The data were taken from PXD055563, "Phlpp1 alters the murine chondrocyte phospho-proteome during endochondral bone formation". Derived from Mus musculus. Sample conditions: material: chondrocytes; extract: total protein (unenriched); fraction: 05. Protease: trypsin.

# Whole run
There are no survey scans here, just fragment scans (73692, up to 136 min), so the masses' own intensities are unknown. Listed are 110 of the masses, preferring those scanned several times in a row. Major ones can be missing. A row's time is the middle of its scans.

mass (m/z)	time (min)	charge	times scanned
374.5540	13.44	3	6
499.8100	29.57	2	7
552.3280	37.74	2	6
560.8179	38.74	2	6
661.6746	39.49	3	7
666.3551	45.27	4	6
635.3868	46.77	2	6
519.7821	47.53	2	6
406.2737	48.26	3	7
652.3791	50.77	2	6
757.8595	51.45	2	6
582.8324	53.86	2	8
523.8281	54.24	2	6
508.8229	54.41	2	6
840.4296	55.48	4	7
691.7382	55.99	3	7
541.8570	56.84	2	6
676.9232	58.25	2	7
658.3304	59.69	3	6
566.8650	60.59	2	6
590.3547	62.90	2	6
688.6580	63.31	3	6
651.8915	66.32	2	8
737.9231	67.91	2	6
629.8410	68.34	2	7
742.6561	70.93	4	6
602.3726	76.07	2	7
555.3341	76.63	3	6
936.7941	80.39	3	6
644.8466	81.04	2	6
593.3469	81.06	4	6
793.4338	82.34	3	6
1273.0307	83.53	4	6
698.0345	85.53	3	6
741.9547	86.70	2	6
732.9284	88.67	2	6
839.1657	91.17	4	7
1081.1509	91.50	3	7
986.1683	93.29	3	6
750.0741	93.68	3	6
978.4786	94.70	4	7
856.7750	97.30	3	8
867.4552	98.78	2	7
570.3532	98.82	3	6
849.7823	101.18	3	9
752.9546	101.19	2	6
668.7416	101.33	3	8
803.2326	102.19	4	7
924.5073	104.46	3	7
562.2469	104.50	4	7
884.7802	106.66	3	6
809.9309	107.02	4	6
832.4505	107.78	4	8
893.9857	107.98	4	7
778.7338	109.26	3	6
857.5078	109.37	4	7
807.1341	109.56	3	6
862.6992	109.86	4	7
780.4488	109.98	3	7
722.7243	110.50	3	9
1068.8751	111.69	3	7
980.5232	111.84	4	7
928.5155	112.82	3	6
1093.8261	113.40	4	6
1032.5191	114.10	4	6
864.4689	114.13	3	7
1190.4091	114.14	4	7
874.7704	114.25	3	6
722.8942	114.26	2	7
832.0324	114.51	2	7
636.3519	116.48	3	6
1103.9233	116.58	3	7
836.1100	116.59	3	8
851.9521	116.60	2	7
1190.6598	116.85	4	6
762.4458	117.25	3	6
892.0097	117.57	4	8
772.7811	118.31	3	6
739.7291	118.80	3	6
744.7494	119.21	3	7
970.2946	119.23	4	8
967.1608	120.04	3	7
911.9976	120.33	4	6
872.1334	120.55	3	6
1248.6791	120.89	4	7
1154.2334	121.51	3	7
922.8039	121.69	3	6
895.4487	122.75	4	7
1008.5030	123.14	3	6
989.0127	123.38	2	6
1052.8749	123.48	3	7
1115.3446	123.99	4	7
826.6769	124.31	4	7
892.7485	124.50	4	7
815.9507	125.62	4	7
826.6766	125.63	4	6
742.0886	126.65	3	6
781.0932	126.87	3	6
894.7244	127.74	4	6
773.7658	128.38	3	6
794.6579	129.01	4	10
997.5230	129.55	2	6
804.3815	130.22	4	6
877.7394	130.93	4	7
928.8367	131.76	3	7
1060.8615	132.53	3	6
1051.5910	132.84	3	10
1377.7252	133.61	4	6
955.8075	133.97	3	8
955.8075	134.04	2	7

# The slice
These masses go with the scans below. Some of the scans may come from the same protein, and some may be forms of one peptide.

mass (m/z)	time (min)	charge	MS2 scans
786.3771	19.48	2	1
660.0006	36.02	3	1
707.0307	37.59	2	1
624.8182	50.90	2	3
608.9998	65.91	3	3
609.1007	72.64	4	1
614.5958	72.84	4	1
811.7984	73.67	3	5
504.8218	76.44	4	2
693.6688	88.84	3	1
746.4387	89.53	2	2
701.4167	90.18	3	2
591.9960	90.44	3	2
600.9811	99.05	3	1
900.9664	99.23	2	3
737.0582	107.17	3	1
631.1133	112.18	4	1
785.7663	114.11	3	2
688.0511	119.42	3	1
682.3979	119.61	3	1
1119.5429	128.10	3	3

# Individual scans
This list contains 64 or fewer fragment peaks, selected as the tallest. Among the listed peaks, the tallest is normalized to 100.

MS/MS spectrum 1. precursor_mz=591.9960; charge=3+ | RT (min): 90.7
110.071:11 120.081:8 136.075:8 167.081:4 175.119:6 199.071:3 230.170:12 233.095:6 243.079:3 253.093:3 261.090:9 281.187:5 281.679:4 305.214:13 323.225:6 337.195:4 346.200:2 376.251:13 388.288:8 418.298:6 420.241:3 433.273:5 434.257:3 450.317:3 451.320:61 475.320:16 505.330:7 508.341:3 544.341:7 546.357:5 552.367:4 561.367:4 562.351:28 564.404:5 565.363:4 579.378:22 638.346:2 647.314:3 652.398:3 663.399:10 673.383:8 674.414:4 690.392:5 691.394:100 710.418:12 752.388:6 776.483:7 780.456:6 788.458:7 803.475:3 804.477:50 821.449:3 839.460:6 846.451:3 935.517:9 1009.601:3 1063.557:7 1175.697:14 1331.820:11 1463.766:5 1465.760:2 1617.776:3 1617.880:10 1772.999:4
Peptide call: [+304.2071]-AVSEIMEMQK[+304.2071] 0.99
Ions assigned:
int(ME-CO) 233.095
int(ME-H2O) 243.079
int(ME) 261.090
y2-NH3++ 281.679
tag ion 305.214
b1+ 376.251
y1+ 451.320
b2+ 475.320
b3-H2O+ 544.341
y2-H2O+ 561.367
b3+ 562.351
y2+ 579.378
a4+ 663.399
b4-H2O+ 673.383
b4+ 691.394
y3+ 710.418
a5+ 776.483
b5+ 804.477
y4-H2O+ 821.449
y4+ 839.460
b6+ 935.517

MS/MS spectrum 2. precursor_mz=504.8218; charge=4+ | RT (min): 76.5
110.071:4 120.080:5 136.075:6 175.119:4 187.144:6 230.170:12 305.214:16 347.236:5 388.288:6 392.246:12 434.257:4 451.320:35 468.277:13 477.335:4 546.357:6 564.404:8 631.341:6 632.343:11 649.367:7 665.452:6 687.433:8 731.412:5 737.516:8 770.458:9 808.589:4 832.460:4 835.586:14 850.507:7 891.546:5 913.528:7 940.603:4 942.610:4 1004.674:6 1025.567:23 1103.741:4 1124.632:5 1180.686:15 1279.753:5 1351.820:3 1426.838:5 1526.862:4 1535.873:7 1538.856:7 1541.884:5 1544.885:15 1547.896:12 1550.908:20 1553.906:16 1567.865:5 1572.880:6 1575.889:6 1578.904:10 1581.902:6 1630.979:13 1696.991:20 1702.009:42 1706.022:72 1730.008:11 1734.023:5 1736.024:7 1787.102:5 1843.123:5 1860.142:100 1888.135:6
Peptide call: [+304.2071]-K[+304.2071]VPAVPETLK[+304.2071] with a sodium ion in place of a proton (+21.982 Da) (unlocalised) 0.40
Ions assigned:
tag ion 305.214
y1+ 451.320
y2+ 564.404
y3+ 665.452
b1+ 737.516
a2+ 808.589
y5+ 913.528
b4+ 1004.674
b5+ 1103.741
y8+ 1180.686
y9+ 1279.753
b7+ 1351.820

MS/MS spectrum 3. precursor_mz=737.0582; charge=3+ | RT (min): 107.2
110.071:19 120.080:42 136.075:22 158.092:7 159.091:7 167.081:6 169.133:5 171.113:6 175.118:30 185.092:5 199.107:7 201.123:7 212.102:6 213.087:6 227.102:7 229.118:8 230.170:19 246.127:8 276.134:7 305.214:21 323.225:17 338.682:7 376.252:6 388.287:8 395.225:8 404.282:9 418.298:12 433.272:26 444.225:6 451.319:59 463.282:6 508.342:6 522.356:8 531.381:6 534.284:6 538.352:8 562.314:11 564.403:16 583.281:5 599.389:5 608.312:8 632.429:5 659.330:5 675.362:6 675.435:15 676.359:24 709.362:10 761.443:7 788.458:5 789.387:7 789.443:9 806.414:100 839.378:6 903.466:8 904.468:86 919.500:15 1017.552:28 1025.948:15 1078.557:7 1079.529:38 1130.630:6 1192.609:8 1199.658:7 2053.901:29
Peptide call: [+304.2071]-QENLDLIC[+57.0215]IPTSFQAR 0.99
Ions assigned:
imm. F 120.080
y1-NH3+ 158.092
int(PT-CO) 171.113
y1+ 175.118
int(PT) 199.107
int(LD-CO) 201.123
int(LD) 229.118
int(FQ) 276.134
tag ion 305.214
b1+ 433.272
b2+ 562.314
y5+ 608.312
b3-NH3+ 659.330
b3+ 676.359
y6+ 709.362
a4+ 761.443
y7-NH3+ 789.387
b4+ 789.443
y7+ 806.414
b5+ 904.468
y8+ 919.500
b6+ 1017.552
y9+ 1079.529
b7+ 1130.630
y10+ 1192.609

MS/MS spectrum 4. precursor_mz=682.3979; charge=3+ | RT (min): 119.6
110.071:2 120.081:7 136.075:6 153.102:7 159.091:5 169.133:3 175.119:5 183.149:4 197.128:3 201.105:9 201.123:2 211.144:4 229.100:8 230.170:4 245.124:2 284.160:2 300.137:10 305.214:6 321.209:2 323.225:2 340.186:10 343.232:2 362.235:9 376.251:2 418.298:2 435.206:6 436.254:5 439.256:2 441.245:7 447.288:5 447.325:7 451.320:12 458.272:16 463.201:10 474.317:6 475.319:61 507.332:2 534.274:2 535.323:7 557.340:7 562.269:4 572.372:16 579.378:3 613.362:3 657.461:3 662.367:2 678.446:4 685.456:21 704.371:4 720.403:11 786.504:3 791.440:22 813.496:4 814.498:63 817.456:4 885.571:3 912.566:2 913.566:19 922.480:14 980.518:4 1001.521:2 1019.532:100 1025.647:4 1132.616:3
Peptide call: [+304.2071]-GIPIEVIPMAYVPVSR 0.99
Ions assigned:
imm. Y 136.075
int(VP-CO) 169.133
y1+ 175.119
int(IP-CO) 183.149
int(VP) 197.128
int(PM-CO) 201.105
int(IP) 211.144
int(PM) 229.100
y2-NH3+ 245.124
int(PVS) 284.160
int(PMA) 300.137
tag ion 305.214
int(PIE) 340.186
b1+ 362.235
int(PIEV) 439.256
y4-NH3+ 441.245
a2+ 447.325
y4+ 458.272
int(PMAY) 463.201
b2+ 475.319
y5+ 557.340
int(PMAYV) 562.269
b3+ 572.372
a4+ 657.461
b4+ 685.456
y6+ 720.403
a5+ 786.504
y7+ 791.440
b5+ 814.498
a6+ 885.571
b6+ 913.566
y8+ 922.480
y9-H2O+ 1001.521
y9+ 1019.532
y10+ 1132.616

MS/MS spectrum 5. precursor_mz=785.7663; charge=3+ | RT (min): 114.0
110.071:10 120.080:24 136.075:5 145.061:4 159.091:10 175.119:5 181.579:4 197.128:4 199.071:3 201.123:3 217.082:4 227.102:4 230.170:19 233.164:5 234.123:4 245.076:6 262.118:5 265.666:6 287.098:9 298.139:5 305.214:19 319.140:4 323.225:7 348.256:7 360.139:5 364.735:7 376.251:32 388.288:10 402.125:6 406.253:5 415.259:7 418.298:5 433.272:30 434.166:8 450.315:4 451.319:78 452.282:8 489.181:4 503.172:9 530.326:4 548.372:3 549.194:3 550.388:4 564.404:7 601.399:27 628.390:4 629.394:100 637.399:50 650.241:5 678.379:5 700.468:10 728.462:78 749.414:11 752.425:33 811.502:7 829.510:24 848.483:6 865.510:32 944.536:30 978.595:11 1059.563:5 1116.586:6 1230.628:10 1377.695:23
Peptide call: [+304.2071]-AGPVVTDN[+0.9840]GNFILDWK[+304.2071] 0.99
Ions assigned:
imm. F 120.080
imm. W 159.091
int(PV) 197.128
int(TD-H2O) 199.071
int(VT) 201.123
int(TD) 217.082
int(NF-CO) 234.123
int(NF) 262.118
int(N[+0.9840]GN) 287.098
tag ion 305.214
int(GNF) 319.140
a1+ 348.256
b1+ 376.251
int(DN[+0.9840]GN) 402.125
b2-H2O+ 415.259
b2+ 433.272
int(N[+0.9840]GNF) 434.166
y1+ 451.319
b3+ 530.326
a4+ 601.399
b4+ 629.394
y2+ 637.399
a5+ 700.468
b5+ 728.462
y3+ 752.425
b6-H2O+ 811.502
b6+ 829.510
y4-NH3+ 848.483
y4+ 865.510
b7+ 944.536
y5+ 978.595
b8+ 1059.563
b9+ 1116.586
b10+ 1230.628
b11+ 1377.695

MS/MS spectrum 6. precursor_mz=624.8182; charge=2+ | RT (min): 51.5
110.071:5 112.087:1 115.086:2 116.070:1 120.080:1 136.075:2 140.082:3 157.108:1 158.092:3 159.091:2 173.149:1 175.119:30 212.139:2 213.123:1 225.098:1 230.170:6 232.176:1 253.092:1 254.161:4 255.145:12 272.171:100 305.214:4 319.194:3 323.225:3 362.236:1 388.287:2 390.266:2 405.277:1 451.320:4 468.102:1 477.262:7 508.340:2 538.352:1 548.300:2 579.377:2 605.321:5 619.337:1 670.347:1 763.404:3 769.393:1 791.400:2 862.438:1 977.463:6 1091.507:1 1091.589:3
Peptide call: [+304.2071]-GDAGWADPR 0.99
Ions assigned:
imm. R-NH3 112.087
y1-H2O+ 157.108
y1-NH3+ 158.092
imm. W 159.091
y1+ 175.119
y2-H2O+ 254.161
y2-NH3+ 255.145
y2+ 272.171
tag ion 305.214
b1+ 362.236
b2+ 477.262
b3+ 548.300
b4+ 605.321
a5+ 763.404
b5+ 791.400
b6+ 862.438
b7+ 977.463

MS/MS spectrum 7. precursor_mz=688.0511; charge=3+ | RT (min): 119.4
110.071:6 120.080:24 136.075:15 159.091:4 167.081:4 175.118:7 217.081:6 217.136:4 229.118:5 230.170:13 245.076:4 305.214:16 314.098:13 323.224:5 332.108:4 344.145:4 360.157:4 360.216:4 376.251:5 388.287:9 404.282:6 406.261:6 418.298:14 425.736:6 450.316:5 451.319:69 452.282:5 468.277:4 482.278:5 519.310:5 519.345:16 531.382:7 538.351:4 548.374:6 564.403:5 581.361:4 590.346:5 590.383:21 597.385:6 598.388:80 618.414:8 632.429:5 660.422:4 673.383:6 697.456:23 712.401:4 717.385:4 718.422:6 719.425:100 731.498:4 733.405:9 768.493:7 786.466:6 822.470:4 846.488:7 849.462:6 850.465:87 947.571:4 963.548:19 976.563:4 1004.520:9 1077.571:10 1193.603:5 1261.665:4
Peptide call: [+304.2071]-TLAEMIDDTAVFK[+304.2071] 0.99
Ions assigned:
imm. F 120.080
int(DT) 217.081
int(ID) 229.118
tag ion 305.214
int(DDT-H2O) 314.098
int(DDT) 332.108
int(IDD) 344.145
int(MID) 360.157
b1+ 406.261
y1+ 451.319
b2+ 519.345
y2-NH3+ 581.361
b3+ 590.383
y2+ 598.388
y3+ 697.456
b4+ 719.425
y4+ 768.493
a5+ 822.470
b5+ 850.465
b6+ 963.548
b8+ 1193.603

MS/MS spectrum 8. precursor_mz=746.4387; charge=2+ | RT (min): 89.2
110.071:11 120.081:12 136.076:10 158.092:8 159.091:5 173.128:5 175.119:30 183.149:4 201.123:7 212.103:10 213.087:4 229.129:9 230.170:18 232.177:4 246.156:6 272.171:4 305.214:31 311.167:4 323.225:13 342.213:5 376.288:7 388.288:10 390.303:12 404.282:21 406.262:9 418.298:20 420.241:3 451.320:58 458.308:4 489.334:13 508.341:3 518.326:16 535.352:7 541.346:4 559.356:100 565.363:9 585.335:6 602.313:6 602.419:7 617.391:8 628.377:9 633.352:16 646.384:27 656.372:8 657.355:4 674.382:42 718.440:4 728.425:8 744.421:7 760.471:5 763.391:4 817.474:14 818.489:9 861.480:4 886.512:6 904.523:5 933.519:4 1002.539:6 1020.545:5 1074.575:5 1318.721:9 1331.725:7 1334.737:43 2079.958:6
Peptide call: [+304.2071]-IALTDN[+0.9840]SLIAR 0.99
Ions assigned:
y1-NH3+ 158.092
y1+ 175.119
y2-NH3+ 229.129
y2+ 246.156
tag ion 305.214
y3-NH3+ 342.213
a1+ 390.303
b1+ 418.298
b2+ 489.334
y5-H2O+ 541.346
y5+ 559.356
b3+ 602.419
y6-H2O+ 656.372
y6-NH3+ 657.355
y6+ 674.382
b5+ 818.489
b6+ 933.519
b7-H2O+ 1002.539
b7+ 1020.545
y10+ 1074.575

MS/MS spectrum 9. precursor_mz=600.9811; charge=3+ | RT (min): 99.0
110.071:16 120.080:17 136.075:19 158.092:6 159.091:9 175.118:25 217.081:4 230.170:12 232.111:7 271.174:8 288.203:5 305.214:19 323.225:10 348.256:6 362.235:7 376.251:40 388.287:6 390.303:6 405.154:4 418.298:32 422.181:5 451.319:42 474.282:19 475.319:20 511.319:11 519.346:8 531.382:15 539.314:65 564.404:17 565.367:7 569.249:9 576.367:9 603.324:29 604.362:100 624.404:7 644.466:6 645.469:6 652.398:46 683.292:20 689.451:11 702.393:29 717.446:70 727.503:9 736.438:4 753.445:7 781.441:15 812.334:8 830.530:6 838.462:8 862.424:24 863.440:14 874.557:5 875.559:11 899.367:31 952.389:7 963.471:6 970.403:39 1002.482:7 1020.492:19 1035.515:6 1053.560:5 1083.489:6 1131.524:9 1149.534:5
Peptide call: [+304.2071]-AYLEGTC[+57.0215]VEWLR 0.99
Ions assigned:
imm. Y 136.075
y1-NH3+ 158.092
imm. W 159.091
y1+ 175.118
y2-NH3+ 271.174
y2+ 288.203
tag ion 305.214
a1+ 348.256
b1+ 376.251
y3+ 474.282
a2+ 511.319
b2+ 539.314
y4+ 603.324
a3+ 624.404
b3+ 652.398
y5+ 702.393
a4+ 753.445
b4+ 781.441
b5+ 838.462
y6+ 862.424
y7+ 963.471
y8-H2O+ 1002.482
y8+ 1020.492
y9-H2O+ 1131.524
y9+ 1149.534

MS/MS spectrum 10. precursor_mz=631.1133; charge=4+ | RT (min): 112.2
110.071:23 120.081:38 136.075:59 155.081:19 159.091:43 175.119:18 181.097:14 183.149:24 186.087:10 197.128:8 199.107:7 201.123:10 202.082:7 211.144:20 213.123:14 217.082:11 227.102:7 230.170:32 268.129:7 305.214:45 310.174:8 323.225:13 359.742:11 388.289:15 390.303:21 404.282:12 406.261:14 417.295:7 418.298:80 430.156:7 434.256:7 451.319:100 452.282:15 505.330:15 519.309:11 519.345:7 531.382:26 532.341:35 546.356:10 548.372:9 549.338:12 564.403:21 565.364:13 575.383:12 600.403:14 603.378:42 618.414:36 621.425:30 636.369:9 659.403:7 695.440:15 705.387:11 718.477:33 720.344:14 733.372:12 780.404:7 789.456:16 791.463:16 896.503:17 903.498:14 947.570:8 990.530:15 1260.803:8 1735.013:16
Peptide call: [+304.2071]-INAWNSPTLPIYEPGLK[+304.2071] 0.99
Ions assigned:
imm. Y 136.075
int(PG) 155.081
imm. W 159.091
int(PT-H2O) 181.097
int(LP-CO) 183.149
int(NA) 186.087
int(PT) 199.107
int(NS) 202.082
int(LP) 211.144
int(EP) 227.102
tag ion 305.214
y4++ 359.742
a1+ 390.303
b1+ 418.298
y1+ 451.319
b2+ 532.341
y2+ 564.403
a3+ 575.383
b3+ 603.378
y3+ 621.425
y4+ 718.477
b4+ 789.456
b5+ 903.498
b6+ 990.530

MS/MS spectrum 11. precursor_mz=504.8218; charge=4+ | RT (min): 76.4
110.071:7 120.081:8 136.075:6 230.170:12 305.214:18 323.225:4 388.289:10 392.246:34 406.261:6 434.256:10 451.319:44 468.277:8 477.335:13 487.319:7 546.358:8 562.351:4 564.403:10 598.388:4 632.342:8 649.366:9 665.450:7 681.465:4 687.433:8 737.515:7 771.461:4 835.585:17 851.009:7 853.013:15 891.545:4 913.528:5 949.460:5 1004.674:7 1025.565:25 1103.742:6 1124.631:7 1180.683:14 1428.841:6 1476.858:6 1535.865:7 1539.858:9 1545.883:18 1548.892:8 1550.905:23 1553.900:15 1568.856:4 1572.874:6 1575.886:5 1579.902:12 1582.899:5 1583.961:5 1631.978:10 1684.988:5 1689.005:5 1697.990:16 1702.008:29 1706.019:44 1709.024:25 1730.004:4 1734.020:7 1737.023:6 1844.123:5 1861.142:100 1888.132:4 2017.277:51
Peptide call: [+304.2071]-K[+304.2071]VPAVPETLK[+304.2071] and a sodium ion in place of a proton (+21.982 Da), position not fixed by the fragments 0.40
Ions assigned:
tag ion 305.214
y1+ 451.319
y2+ 564.403
y3+ 665.450
b1+ 737.515
y5+ 913.528
b4+ 1004.674
b5+ 1103.742
y8+ 1180.683

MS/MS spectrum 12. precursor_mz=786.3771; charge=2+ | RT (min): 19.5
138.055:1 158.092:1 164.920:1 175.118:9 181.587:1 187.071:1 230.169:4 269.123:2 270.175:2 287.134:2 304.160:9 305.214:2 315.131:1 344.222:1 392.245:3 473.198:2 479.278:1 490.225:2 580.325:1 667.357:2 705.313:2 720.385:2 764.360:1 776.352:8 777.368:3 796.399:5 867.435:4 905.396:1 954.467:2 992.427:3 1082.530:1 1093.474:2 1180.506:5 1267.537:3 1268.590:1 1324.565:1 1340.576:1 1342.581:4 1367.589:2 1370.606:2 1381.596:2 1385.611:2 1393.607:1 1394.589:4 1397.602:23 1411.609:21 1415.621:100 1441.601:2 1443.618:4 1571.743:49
Peptide call: [+304.2071]-SSTSEASQGEER 0.99
Ions assigned:
y1-NH3+ 158.092
y1+ 175.118
y2-NH3+ 287.134
y2+ 304.160
tag ion 305.214
int(QGE) 315.131
b1+ 392.245
y4-NH3+ 473.198
b2+ 479.278
y4+ 490.225
b3+ 580.325
b4+ 667.357
y6+ 705.313
y7+ 776.352
parent-H2O++ 777.368
b5+ 796.399
b6+ 867.435
y8+ 905.396
b7+ 954.467
y9+ 992.427
b8+ 1082.530
y10+ 1093.474
y11+ 1180.506
b10+ 1268.590
parent+ 1571.743

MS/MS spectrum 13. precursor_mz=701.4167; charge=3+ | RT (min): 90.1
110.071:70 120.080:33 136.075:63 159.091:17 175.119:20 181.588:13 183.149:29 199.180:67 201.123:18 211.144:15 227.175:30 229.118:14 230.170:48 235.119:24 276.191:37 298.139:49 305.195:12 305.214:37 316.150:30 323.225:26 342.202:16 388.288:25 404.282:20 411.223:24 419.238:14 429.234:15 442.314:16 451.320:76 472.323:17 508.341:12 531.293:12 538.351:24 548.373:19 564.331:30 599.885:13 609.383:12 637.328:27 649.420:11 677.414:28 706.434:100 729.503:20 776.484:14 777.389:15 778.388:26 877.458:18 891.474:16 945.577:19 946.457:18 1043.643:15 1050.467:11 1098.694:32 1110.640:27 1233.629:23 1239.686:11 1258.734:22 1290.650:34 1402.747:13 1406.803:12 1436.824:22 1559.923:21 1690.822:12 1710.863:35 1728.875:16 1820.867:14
Peptide call: IIDSLFNTVTDK[+304.2071]K[+304.2071] 0.85
Ions assigned:
imm. F 120.080
a2+ 199.180
b2+ 227.175
tag ion 305.214
b3+ 342.202
b4-H2O+ 411.223
b4+ 429.234
y2++ 442.314
y1+ 451.320
y5++ 599.885

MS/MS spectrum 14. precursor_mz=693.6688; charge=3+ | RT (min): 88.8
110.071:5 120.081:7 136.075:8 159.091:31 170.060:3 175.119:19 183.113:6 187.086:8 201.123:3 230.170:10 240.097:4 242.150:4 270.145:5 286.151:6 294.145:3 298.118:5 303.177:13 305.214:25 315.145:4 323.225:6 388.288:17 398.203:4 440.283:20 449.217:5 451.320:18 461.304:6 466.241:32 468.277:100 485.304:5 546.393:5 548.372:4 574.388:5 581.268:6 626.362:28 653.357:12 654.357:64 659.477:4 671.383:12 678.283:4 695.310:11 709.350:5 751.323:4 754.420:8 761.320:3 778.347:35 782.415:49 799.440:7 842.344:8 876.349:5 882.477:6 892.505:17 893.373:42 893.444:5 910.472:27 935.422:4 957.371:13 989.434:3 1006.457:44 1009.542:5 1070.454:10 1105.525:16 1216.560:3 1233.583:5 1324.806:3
Peptide call: [+304.2071]-YWQQVIDM[+15.9949]NDYQR 0.99
Ions assigned:
imm. Y 136.075
imm. W 159.091
y1+ 175.119
y2-NH3+ 286.151
y2+ 303.177
tag ion 305.214
int(WQ) 315.145
a1+ 440.283
y3-NH3+ 449.217
y3+ 466.241
b1+ 468.277
y4+ 581.268
a2+ 626.362
b2+ 654.357
y5-NH3+ 678.283
y5+ 695.310
a3+ 754.420
y6-CH4SO+ 778.347
b3+ 782.415
y6+ 842.344
a4+ 882.477
y7-CH4SO+ 893.373
b4-NH3+ 893.444
b4+ 910.472
y7+ 957.371
y8-CH4SO+ 1006.457
b5+ 1009.542
y8+ 1070.454
y9-CH4SO+ 1105.525
y10-CH4SO+ 1233.583

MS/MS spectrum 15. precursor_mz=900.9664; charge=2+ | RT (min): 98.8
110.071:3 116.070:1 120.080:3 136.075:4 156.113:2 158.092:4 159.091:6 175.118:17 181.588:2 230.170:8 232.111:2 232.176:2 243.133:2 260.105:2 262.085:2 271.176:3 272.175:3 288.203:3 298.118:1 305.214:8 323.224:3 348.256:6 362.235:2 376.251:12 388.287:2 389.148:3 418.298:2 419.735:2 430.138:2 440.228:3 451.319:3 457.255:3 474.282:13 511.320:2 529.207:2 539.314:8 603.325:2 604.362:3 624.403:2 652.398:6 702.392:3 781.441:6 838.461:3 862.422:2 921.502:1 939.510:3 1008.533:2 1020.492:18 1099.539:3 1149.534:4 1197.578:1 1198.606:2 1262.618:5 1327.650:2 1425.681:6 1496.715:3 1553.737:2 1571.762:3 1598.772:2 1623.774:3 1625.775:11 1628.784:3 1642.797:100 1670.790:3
Same neutral mass as scan 9, at another charge and at about the same time. Recurring here: that scan's y1+, y2+, y3+, y4+, y5+, y6+, y8+ and y9+.
Peptide call: [+304.2071]-AYLEGTC[+57.0215]VEWLR 0.99
Ions assigned:
imm. Y 136.075
y1-NH3+ 158.092
imm. W 159.091
y1+ 175.118
int(C[+57.0215]V-CO) 232.111
int(LE) 243.133
int(C[+57.0215]V) 260.105
int(TC[+57.0215]) 262.085
y2-NH3+ 271.176
y2+ 288.203
tag ion 305.214
a1+ 348.256
b1+ 376.251
int(C[+57.0215]VE) 389.148
y3-NH3+ 457.255
y3+ 474.282
a2+ 511.320
b2+ 539.314
y4+ 603.325
a3+ 624.403
b3+ 652.398
y5+ 702.392
b4+ 781.441
b5+ 838.461
y6+ 862.422
b6-H2O+ 921.502
b6+ 939.510
y8+ 1020.492
b7+ 1099.539
y9+ 1149.534
b8+ 1198.606
y10+ 1262.618
b9+ 1327.650
y11+ 1425.681

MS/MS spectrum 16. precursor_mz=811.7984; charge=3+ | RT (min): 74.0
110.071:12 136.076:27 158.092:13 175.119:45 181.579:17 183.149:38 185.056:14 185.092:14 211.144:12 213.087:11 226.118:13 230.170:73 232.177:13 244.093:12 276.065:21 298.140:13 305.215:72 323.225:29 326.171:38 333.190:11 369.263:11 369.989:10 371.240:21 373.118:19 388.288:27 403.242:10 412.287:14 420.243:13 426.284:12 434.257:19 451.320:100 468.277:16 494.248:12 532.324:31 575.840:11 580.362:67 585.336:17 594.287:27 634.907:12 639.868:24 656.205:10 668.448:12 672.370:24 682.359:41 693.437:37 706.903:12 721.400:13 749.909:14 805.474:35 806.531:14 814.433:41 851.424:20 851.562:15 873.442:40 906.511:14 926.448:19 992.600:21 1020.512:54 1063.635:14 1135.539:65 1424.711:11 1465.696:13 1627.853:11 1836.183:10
Peptide call: [+304.2071]-K[+304.2071]NPDSQYGELIEK[+304.2071] 0.99
Ions assigned:
imm. Y 136.076
tag ion 305.215
b1++ 369.263
b2++ 426.284
y1+ 451.320
b4++ 532.324
b5++ 575.840
y2+ 580.362
b6++ 639.868
b7++ 721.400
b8++ 749.909
y4+ 806.531
b9++ 814.433
b2+ 851.562
y6+ 992.600
b4+ 1063.635
b9+ 1627.853

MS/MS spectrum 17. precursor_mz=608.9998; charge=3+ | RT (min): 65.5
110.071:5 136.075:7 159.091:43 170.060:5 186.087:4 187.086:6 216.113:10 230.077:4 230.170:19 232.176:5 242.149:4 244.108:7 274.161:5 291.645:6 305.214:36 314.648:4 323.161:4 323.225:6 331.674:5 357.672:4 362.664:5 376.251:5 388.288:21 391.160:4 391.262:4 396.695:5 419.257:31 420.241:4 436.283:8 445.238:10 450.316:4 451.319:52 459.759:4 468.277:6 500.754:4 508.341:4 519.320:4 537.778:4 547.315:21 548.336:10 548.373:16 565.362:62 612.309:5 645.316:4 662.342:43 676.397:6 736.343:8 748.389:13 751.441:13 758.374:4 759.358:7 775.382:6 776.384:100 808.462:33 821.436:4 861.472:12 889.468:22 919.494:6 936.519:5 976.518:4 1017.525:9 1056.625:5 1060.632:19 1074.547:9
Peptide call: [+304.2071]-NQDNLQGWNK[+304.2071] 0.99
Ions assigned:
imm. W 159.091
int(QG) 186.087
int(GW-CO) 216.113
int(DN) 230.077
int(LQ) 242.149
int(GW) 244.108
tag ion 305.214
a1+ 391.262
b1+ 419.257
y1+ 451.319
a2+ 519.320
b2+ 547.315
y2-NH3+ 548.336
y2+ 565.362
b3-NH3+ 645.316
b3+ 662.342
a4+ 748.389
y3+ 751.441
b4-H2O+ 758.374
b4-NH3+ 759.358
b4+ 776.384
y4+ 808.462
a5+ 861.472
b5+ 889.468
y5-NH3+ 919.494
y5+ 936.519
b6+ 1017.525
b7+ 1074.547

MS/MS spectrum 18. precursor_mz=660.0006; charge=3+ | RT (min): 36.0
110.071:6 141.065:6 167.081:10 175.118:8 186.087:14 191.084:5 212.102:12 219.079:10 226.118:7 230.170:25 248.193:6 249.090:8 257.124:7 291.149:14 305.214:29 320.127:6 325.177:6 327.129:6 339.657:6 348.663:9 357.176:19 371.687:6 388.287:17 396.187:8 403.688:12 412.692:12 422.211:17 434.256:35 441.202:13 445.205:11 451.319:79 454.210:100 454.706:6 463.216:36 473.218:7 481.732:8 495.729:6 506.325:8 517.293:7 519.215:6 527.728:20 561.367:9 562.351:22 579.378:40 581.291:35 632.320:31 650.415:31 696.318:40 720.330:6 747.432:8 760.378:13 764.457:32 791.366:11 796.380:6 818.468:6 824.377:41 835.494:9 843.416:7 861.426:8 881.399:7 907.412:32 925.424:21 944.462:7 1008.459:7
Peptide call: [+304.2071]-EM[+15.9949]DQTM[+15.9949]AANAQK[+304.2071] 0.99
Ions assigned:
int(AN) 186.087
int(M[+15.9949]A-CO) 191.084
int(M[+15.9949]A) 219.079
int(TM[+15.9949]) 249.090
int(AAN) 257.124
tag ion 305.214
int(TM[+15.9949]A) 320.127
b1+ 434.256
y1+ 451.319
b2-CH4SO+ 517.293
y2-H2O+ 561.367
y2-NH3+ 562.351
y2+ 579.378
b2+ 581.291
b3-CH4SO+ 632.320
y3+ 650.415
b3+ 696.318
y4-NH3+ 747.432
b4-CH4SO+ 760.378
y4+ 764.457
a4+ 796.380
y5-NH3+ 818.468
b4+ 824.377
y5+ 835.494
b5-CH4SO+ 861.426
b5-H2O+ 907.412
b5+ 925.424
b6-CH4SO+ 1008.459

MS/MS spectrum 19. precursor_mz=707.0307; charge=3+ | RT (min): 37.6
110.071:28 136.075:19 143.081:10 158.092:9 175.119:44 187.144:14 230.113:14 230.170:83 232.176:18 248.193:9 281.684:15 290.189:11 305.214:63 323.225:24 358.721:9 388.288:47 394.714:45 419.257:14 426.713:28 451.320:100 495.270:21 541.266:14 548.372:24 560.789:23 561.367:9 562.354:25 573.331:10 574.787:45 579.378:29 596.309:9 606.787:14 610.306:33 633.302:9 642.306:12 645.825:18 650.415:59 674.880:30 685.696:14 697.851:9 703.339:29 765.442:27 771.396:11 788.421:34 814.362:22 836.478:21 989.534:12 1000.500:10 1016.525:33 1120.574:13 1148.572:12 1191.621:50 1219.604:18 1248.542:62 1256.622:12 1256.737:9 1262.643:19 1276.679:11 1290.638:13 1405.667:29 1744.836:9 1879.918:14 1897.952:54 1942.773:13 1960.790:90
Compared with scan 18, this peptide measures about 141.09 Da heavier. The peaks in common include that scan's y1+, y2+ and y3+.
Peptide call: [+304.2071]-REM[+15.9949]DQTMAAN[+0.9840]AQK[+304.2071] 0.99
Ions assigned:
tag ion 305.214
b4++ 426.713
y1+ 451.320
b6++ 541.266
y2-H2O+ 561.367
b2-NH3+ 573.331
y2+ 579.378
b7++ 606.787
b8-H2O++ 633.302
b8++ 642.306
y3+ 650.415
parent-CH4SO+++ 685.696
y4+ 765.442
b4-CH4SO+ 788.421
y5+ 836.478
b7-CH4SO+ 1148.572
b8-CH4SO+ 1219.604
b9-CH4SO+ 1290.638
b10-CH4SO+ 1405.667

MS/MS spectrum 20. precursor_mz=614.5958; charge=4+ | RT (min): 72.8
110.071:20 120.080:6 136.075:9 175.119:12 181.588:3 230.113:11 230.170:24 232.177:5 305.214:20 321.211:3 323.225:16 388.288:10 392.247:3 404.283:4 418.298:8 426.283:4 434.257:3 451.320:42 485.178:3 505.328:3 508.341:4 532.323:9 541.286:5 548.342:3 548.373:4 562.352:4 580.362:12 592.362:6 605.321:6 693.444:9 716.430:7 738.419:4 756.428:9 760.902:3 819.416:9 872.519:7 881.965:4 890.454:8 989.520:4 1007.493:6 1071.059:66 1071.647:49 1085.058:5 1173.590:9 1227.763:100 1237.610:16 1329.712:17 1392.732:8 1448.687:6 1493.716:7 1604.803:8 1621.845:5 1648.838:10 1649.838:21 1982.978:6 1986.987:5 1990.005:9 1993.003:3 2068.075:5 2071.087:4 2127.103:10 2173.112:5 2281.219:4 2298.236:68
Relative to scan 16, the neutral mass is about 21.98 Da heavier. The peaks in common include scan 16's b2++, b4++, y1+ and y2+. Shifted by that mass: that scan's b9+ to 1649.838.
Peptide call: [+304.2071]-K[+304.2071]NPDSQYGELIEK[+304.2071] and a sodium ion in place of a proton (+21.982 Da), position not fixed by the fragments 0.90
Ions assigned:
imm. Y 136.075
tag ion 305.214
b2++ 426.283
y1+ 451.320
b4++ 532.323
y2-H2O+ 562.352
y2+ 580.362
y3+ 693.444
b10++ 881.965
y9+ 1392.732
y11+ 1604.803
a9+ 1621.845
b9+ 1649.838

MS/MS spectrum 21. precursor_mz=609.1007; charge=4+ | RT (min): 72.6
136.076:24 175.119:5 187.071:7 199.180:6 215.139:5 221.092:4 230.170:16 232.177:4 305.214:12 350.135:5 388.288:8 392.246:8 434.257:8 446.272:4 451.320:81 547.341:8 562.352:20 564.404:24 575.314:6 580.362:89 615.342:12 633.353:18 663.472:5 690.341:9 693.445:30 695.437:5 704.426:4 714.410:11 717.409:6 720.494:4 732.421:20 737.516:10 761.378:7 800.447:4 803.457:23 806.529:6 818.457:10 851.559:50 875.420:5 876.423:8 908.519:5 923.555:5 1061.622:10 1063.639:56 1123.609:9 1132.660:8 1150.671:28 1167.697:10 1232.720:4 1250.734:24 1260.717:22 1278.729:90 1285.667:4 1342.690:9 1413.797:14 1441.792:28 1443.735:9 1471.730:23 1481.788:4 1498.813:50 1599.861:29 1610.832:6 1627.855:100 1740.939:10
The same neutral mass as scan 16, at another charge. The peaks in common include scan 16's b2+, b4+, b9+, y1+, y2+ and y4+.
Peptide call: [+304.2071]-K[+304.2071]NPDSQYGELIEK[+304.2071] 0.99
Ions assigned:
imm. Y 136.076
int(GE) 187.071
int(YG) 221.092
tag ion 305.214
int(YGE) 350.135
y1+ 451.320
y2-H2O+ 562.352
y2+ 580.362
y8-H2O++ 633.353
y3+ 693.445
b1+ 737.516
y4+ 806.529
b2+ 851.559
b4+ 1063.639
b5-H2O+ 1132.660
b5+ 1150.671
a6+ 1250.734
b6-H2O+ 1260.717
b6+ 1278.729
a7+ 1413.797
b7+ 1441.792
b8-NH3+ 1481.788
b8+ 1498.813
a9+ 1599.861
b9-NH3+ 1610.832
b9+ 1627.855
b10+ 1740.939

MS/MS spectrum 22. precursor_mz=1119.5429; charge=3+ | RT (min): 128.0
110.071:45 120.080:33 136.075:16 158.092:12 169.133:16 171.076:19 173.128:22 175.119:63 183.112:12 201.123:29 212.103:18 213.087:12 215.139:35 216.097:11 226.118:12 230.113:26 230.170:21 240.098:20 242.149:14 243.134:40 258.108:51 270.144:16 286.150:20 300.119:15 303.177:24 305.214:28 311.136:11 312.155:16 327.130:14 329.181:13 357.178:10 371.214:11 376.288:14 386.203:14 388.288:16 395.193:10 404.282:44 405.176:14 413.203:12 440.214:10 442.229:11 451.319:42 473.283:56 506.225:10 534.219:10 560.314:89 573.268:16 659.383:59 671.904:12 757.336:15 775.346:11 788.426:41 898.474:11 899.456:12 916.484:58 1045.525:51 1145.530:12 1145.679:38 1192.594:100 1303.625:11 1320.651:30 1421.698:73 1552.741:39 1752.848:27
Peptide call: LESTENTLQEATSSISLMTQFEQEVSGLQR 0.99
Ions assigned:
imm. F 120.080
y1-NH3+ 158.092
int(SI-CO) 173.128
y1+ 175.119
int(SI-H2O) 183.112
int(SI) 201.123
int(TQ-H2O) 212.103
a2+ 215.139
int(NT) 216.097
int(TQ) 230.113
int(QE-H2O) 240.098
int(LQ) 242.149
b2+ 243.134
int(QE) 258.108
y2-NH3+ 286.150
y2+ 303.177
b3-H2O+ 312.155
int(NTL) 329.181
int(QEV) 357.178
y7-NH3++ 386.203
int(QFE) 405.176
b4-H2O+ 413.203
int(LQEA) 442.229
y4+ 473.283
int(TQFE) 506.225
int(FEQE) 534.219
y5+ 560.314
y6+ 659.383
b7-H2O+ 757.336
b7+ 775.346
y7+ 788.426
y8-H2O+ 898.474
y8-NH3+ 899.456
y8+ 916.484
y9+ 1045.525
b10+ 1145.530
y10+ 1192.594
y11-NH3+ 1303.625
y11+ 1320.651
y12+ 1421.698
y13+ 1552.741
y15+ 1752.848

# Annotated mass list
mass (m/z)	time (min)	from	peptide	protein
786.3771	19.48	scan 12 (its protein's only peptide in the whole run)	[+304.2071]-SSTSEASQGEER	Wdr81 (rests on one peptide)
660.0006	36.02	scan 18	[+304.2071]-EM[+15.9949]DQTM[+15.9949]AANAQK[+304.2071]	Cmpk1
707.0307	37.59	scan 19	[+304.2071]-REM[+15.9949]DQTMAAN[+0.9840]AQK[+304.2071]	Cmpk1
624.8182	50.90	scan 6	[+304.2071]-GDAGWADPR	Ikbip
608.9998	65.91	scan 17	[+304.2071]-NQDNLQGWNK[+304.2071]	Cmpk1
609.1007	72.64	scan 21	[+304.2071]-K[+304.2071]NPDSQYGELIEK[+304.2071]	Cmpk1
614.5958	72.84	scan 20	[+304.2071]-K[+304.2071]NPDSQYGELIEK[+304.2071] with a sodium ion in place of a proton (+21.982 Da) (unlocalised)	Cmpk1
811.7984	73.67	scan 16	[+304.2071]-K[+304.2071]NPDSQYGELIEK[+304.2071]	Cmpk1
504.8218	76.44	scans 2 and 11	[+304.2071]-K[+304.2071]VPAVPETLK[+304.2071] plus a sodium ion in place of a proton (+21.982 Da), site not determined (only a guess)	Rpl7, if the peptide is right
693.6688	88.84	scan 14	[+304.2071]-YWQQVIDM[+15.9949]NDYQR	Ugdh
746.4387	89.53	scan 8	[+304.2071]-IALTDN[+0.9840]SLIAR	Rpl7
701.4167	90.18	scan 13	IIDSLFNTVTDK[+304.2071]K[+304.2071]	Ugdh
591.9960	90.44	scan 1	[+304.2071]-AVSEIMEMQK[+304.2071]	Ikbip
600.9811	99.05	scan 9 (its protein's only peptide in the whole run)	[+304.2071]-AYLEGTC[+57.0215]VEWLR	H2-D1 (or a close relative) (rests on one peptide)
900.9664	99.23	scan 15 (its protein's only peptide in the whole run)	[+304.2071]-AYLEGTC[+57.0215]VEWLR	H2-D1 (or a close relative) (rests on one peptide)
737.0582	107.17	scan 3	[+304.2071]-QENLDLIC[+57.0215]IPTSFQAR	Rpia
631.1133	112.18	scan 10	[+304.2071]-INAWNSPTLPIYEPGLK[+304.2071]	Ugdh
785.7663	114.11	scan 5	[+304.2071]-AGPVVTDN[+0.9840]GNFILDWK[+304.2071]	Rpia
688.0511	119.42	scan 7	[+304.2071]-TLAEMIDDTAVFK[+304.2071]	Ikbip
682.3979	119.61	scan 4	[+304.2071]-GIPIEVIPMAYVPVSR	Rpia
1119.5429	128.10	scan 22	LESTENTLQEATSSISLMTQFEQEVSGLQR	Ikbip

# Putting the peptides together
- Scans 1, 6, 7 and 22: 4 peptides of Inhibitor of nuclear factor kappa-B kinase-interacting protein (Ikbip, Q9DBZ1). These scans cover residues 33-41, 97-126, 159-171 and 311-320 of its 373 residues.
- Scans 3, 4 and 5: 3 peptides of Ribose-5-phosphate isomerase (Rpia, P47968). These scans cover residues 114-129, 205-220 and 239-254 of its 303 residues.
- Scans 10, 13 and 14: 3 peptides of UDP-glucose 6-dehydrogenase (Ugdh, O70475). These scans cover residues 42-58, 299-311 and 318-330 of its 493 residues.
- Scans 16, 17, 18, 19, 20 and 21: 4 peptides of UMP-CMP kinase (Cmpk1, Q9DBP5). These scans cover residues 43-55, 74-86 and 97-106 of its 196 residues.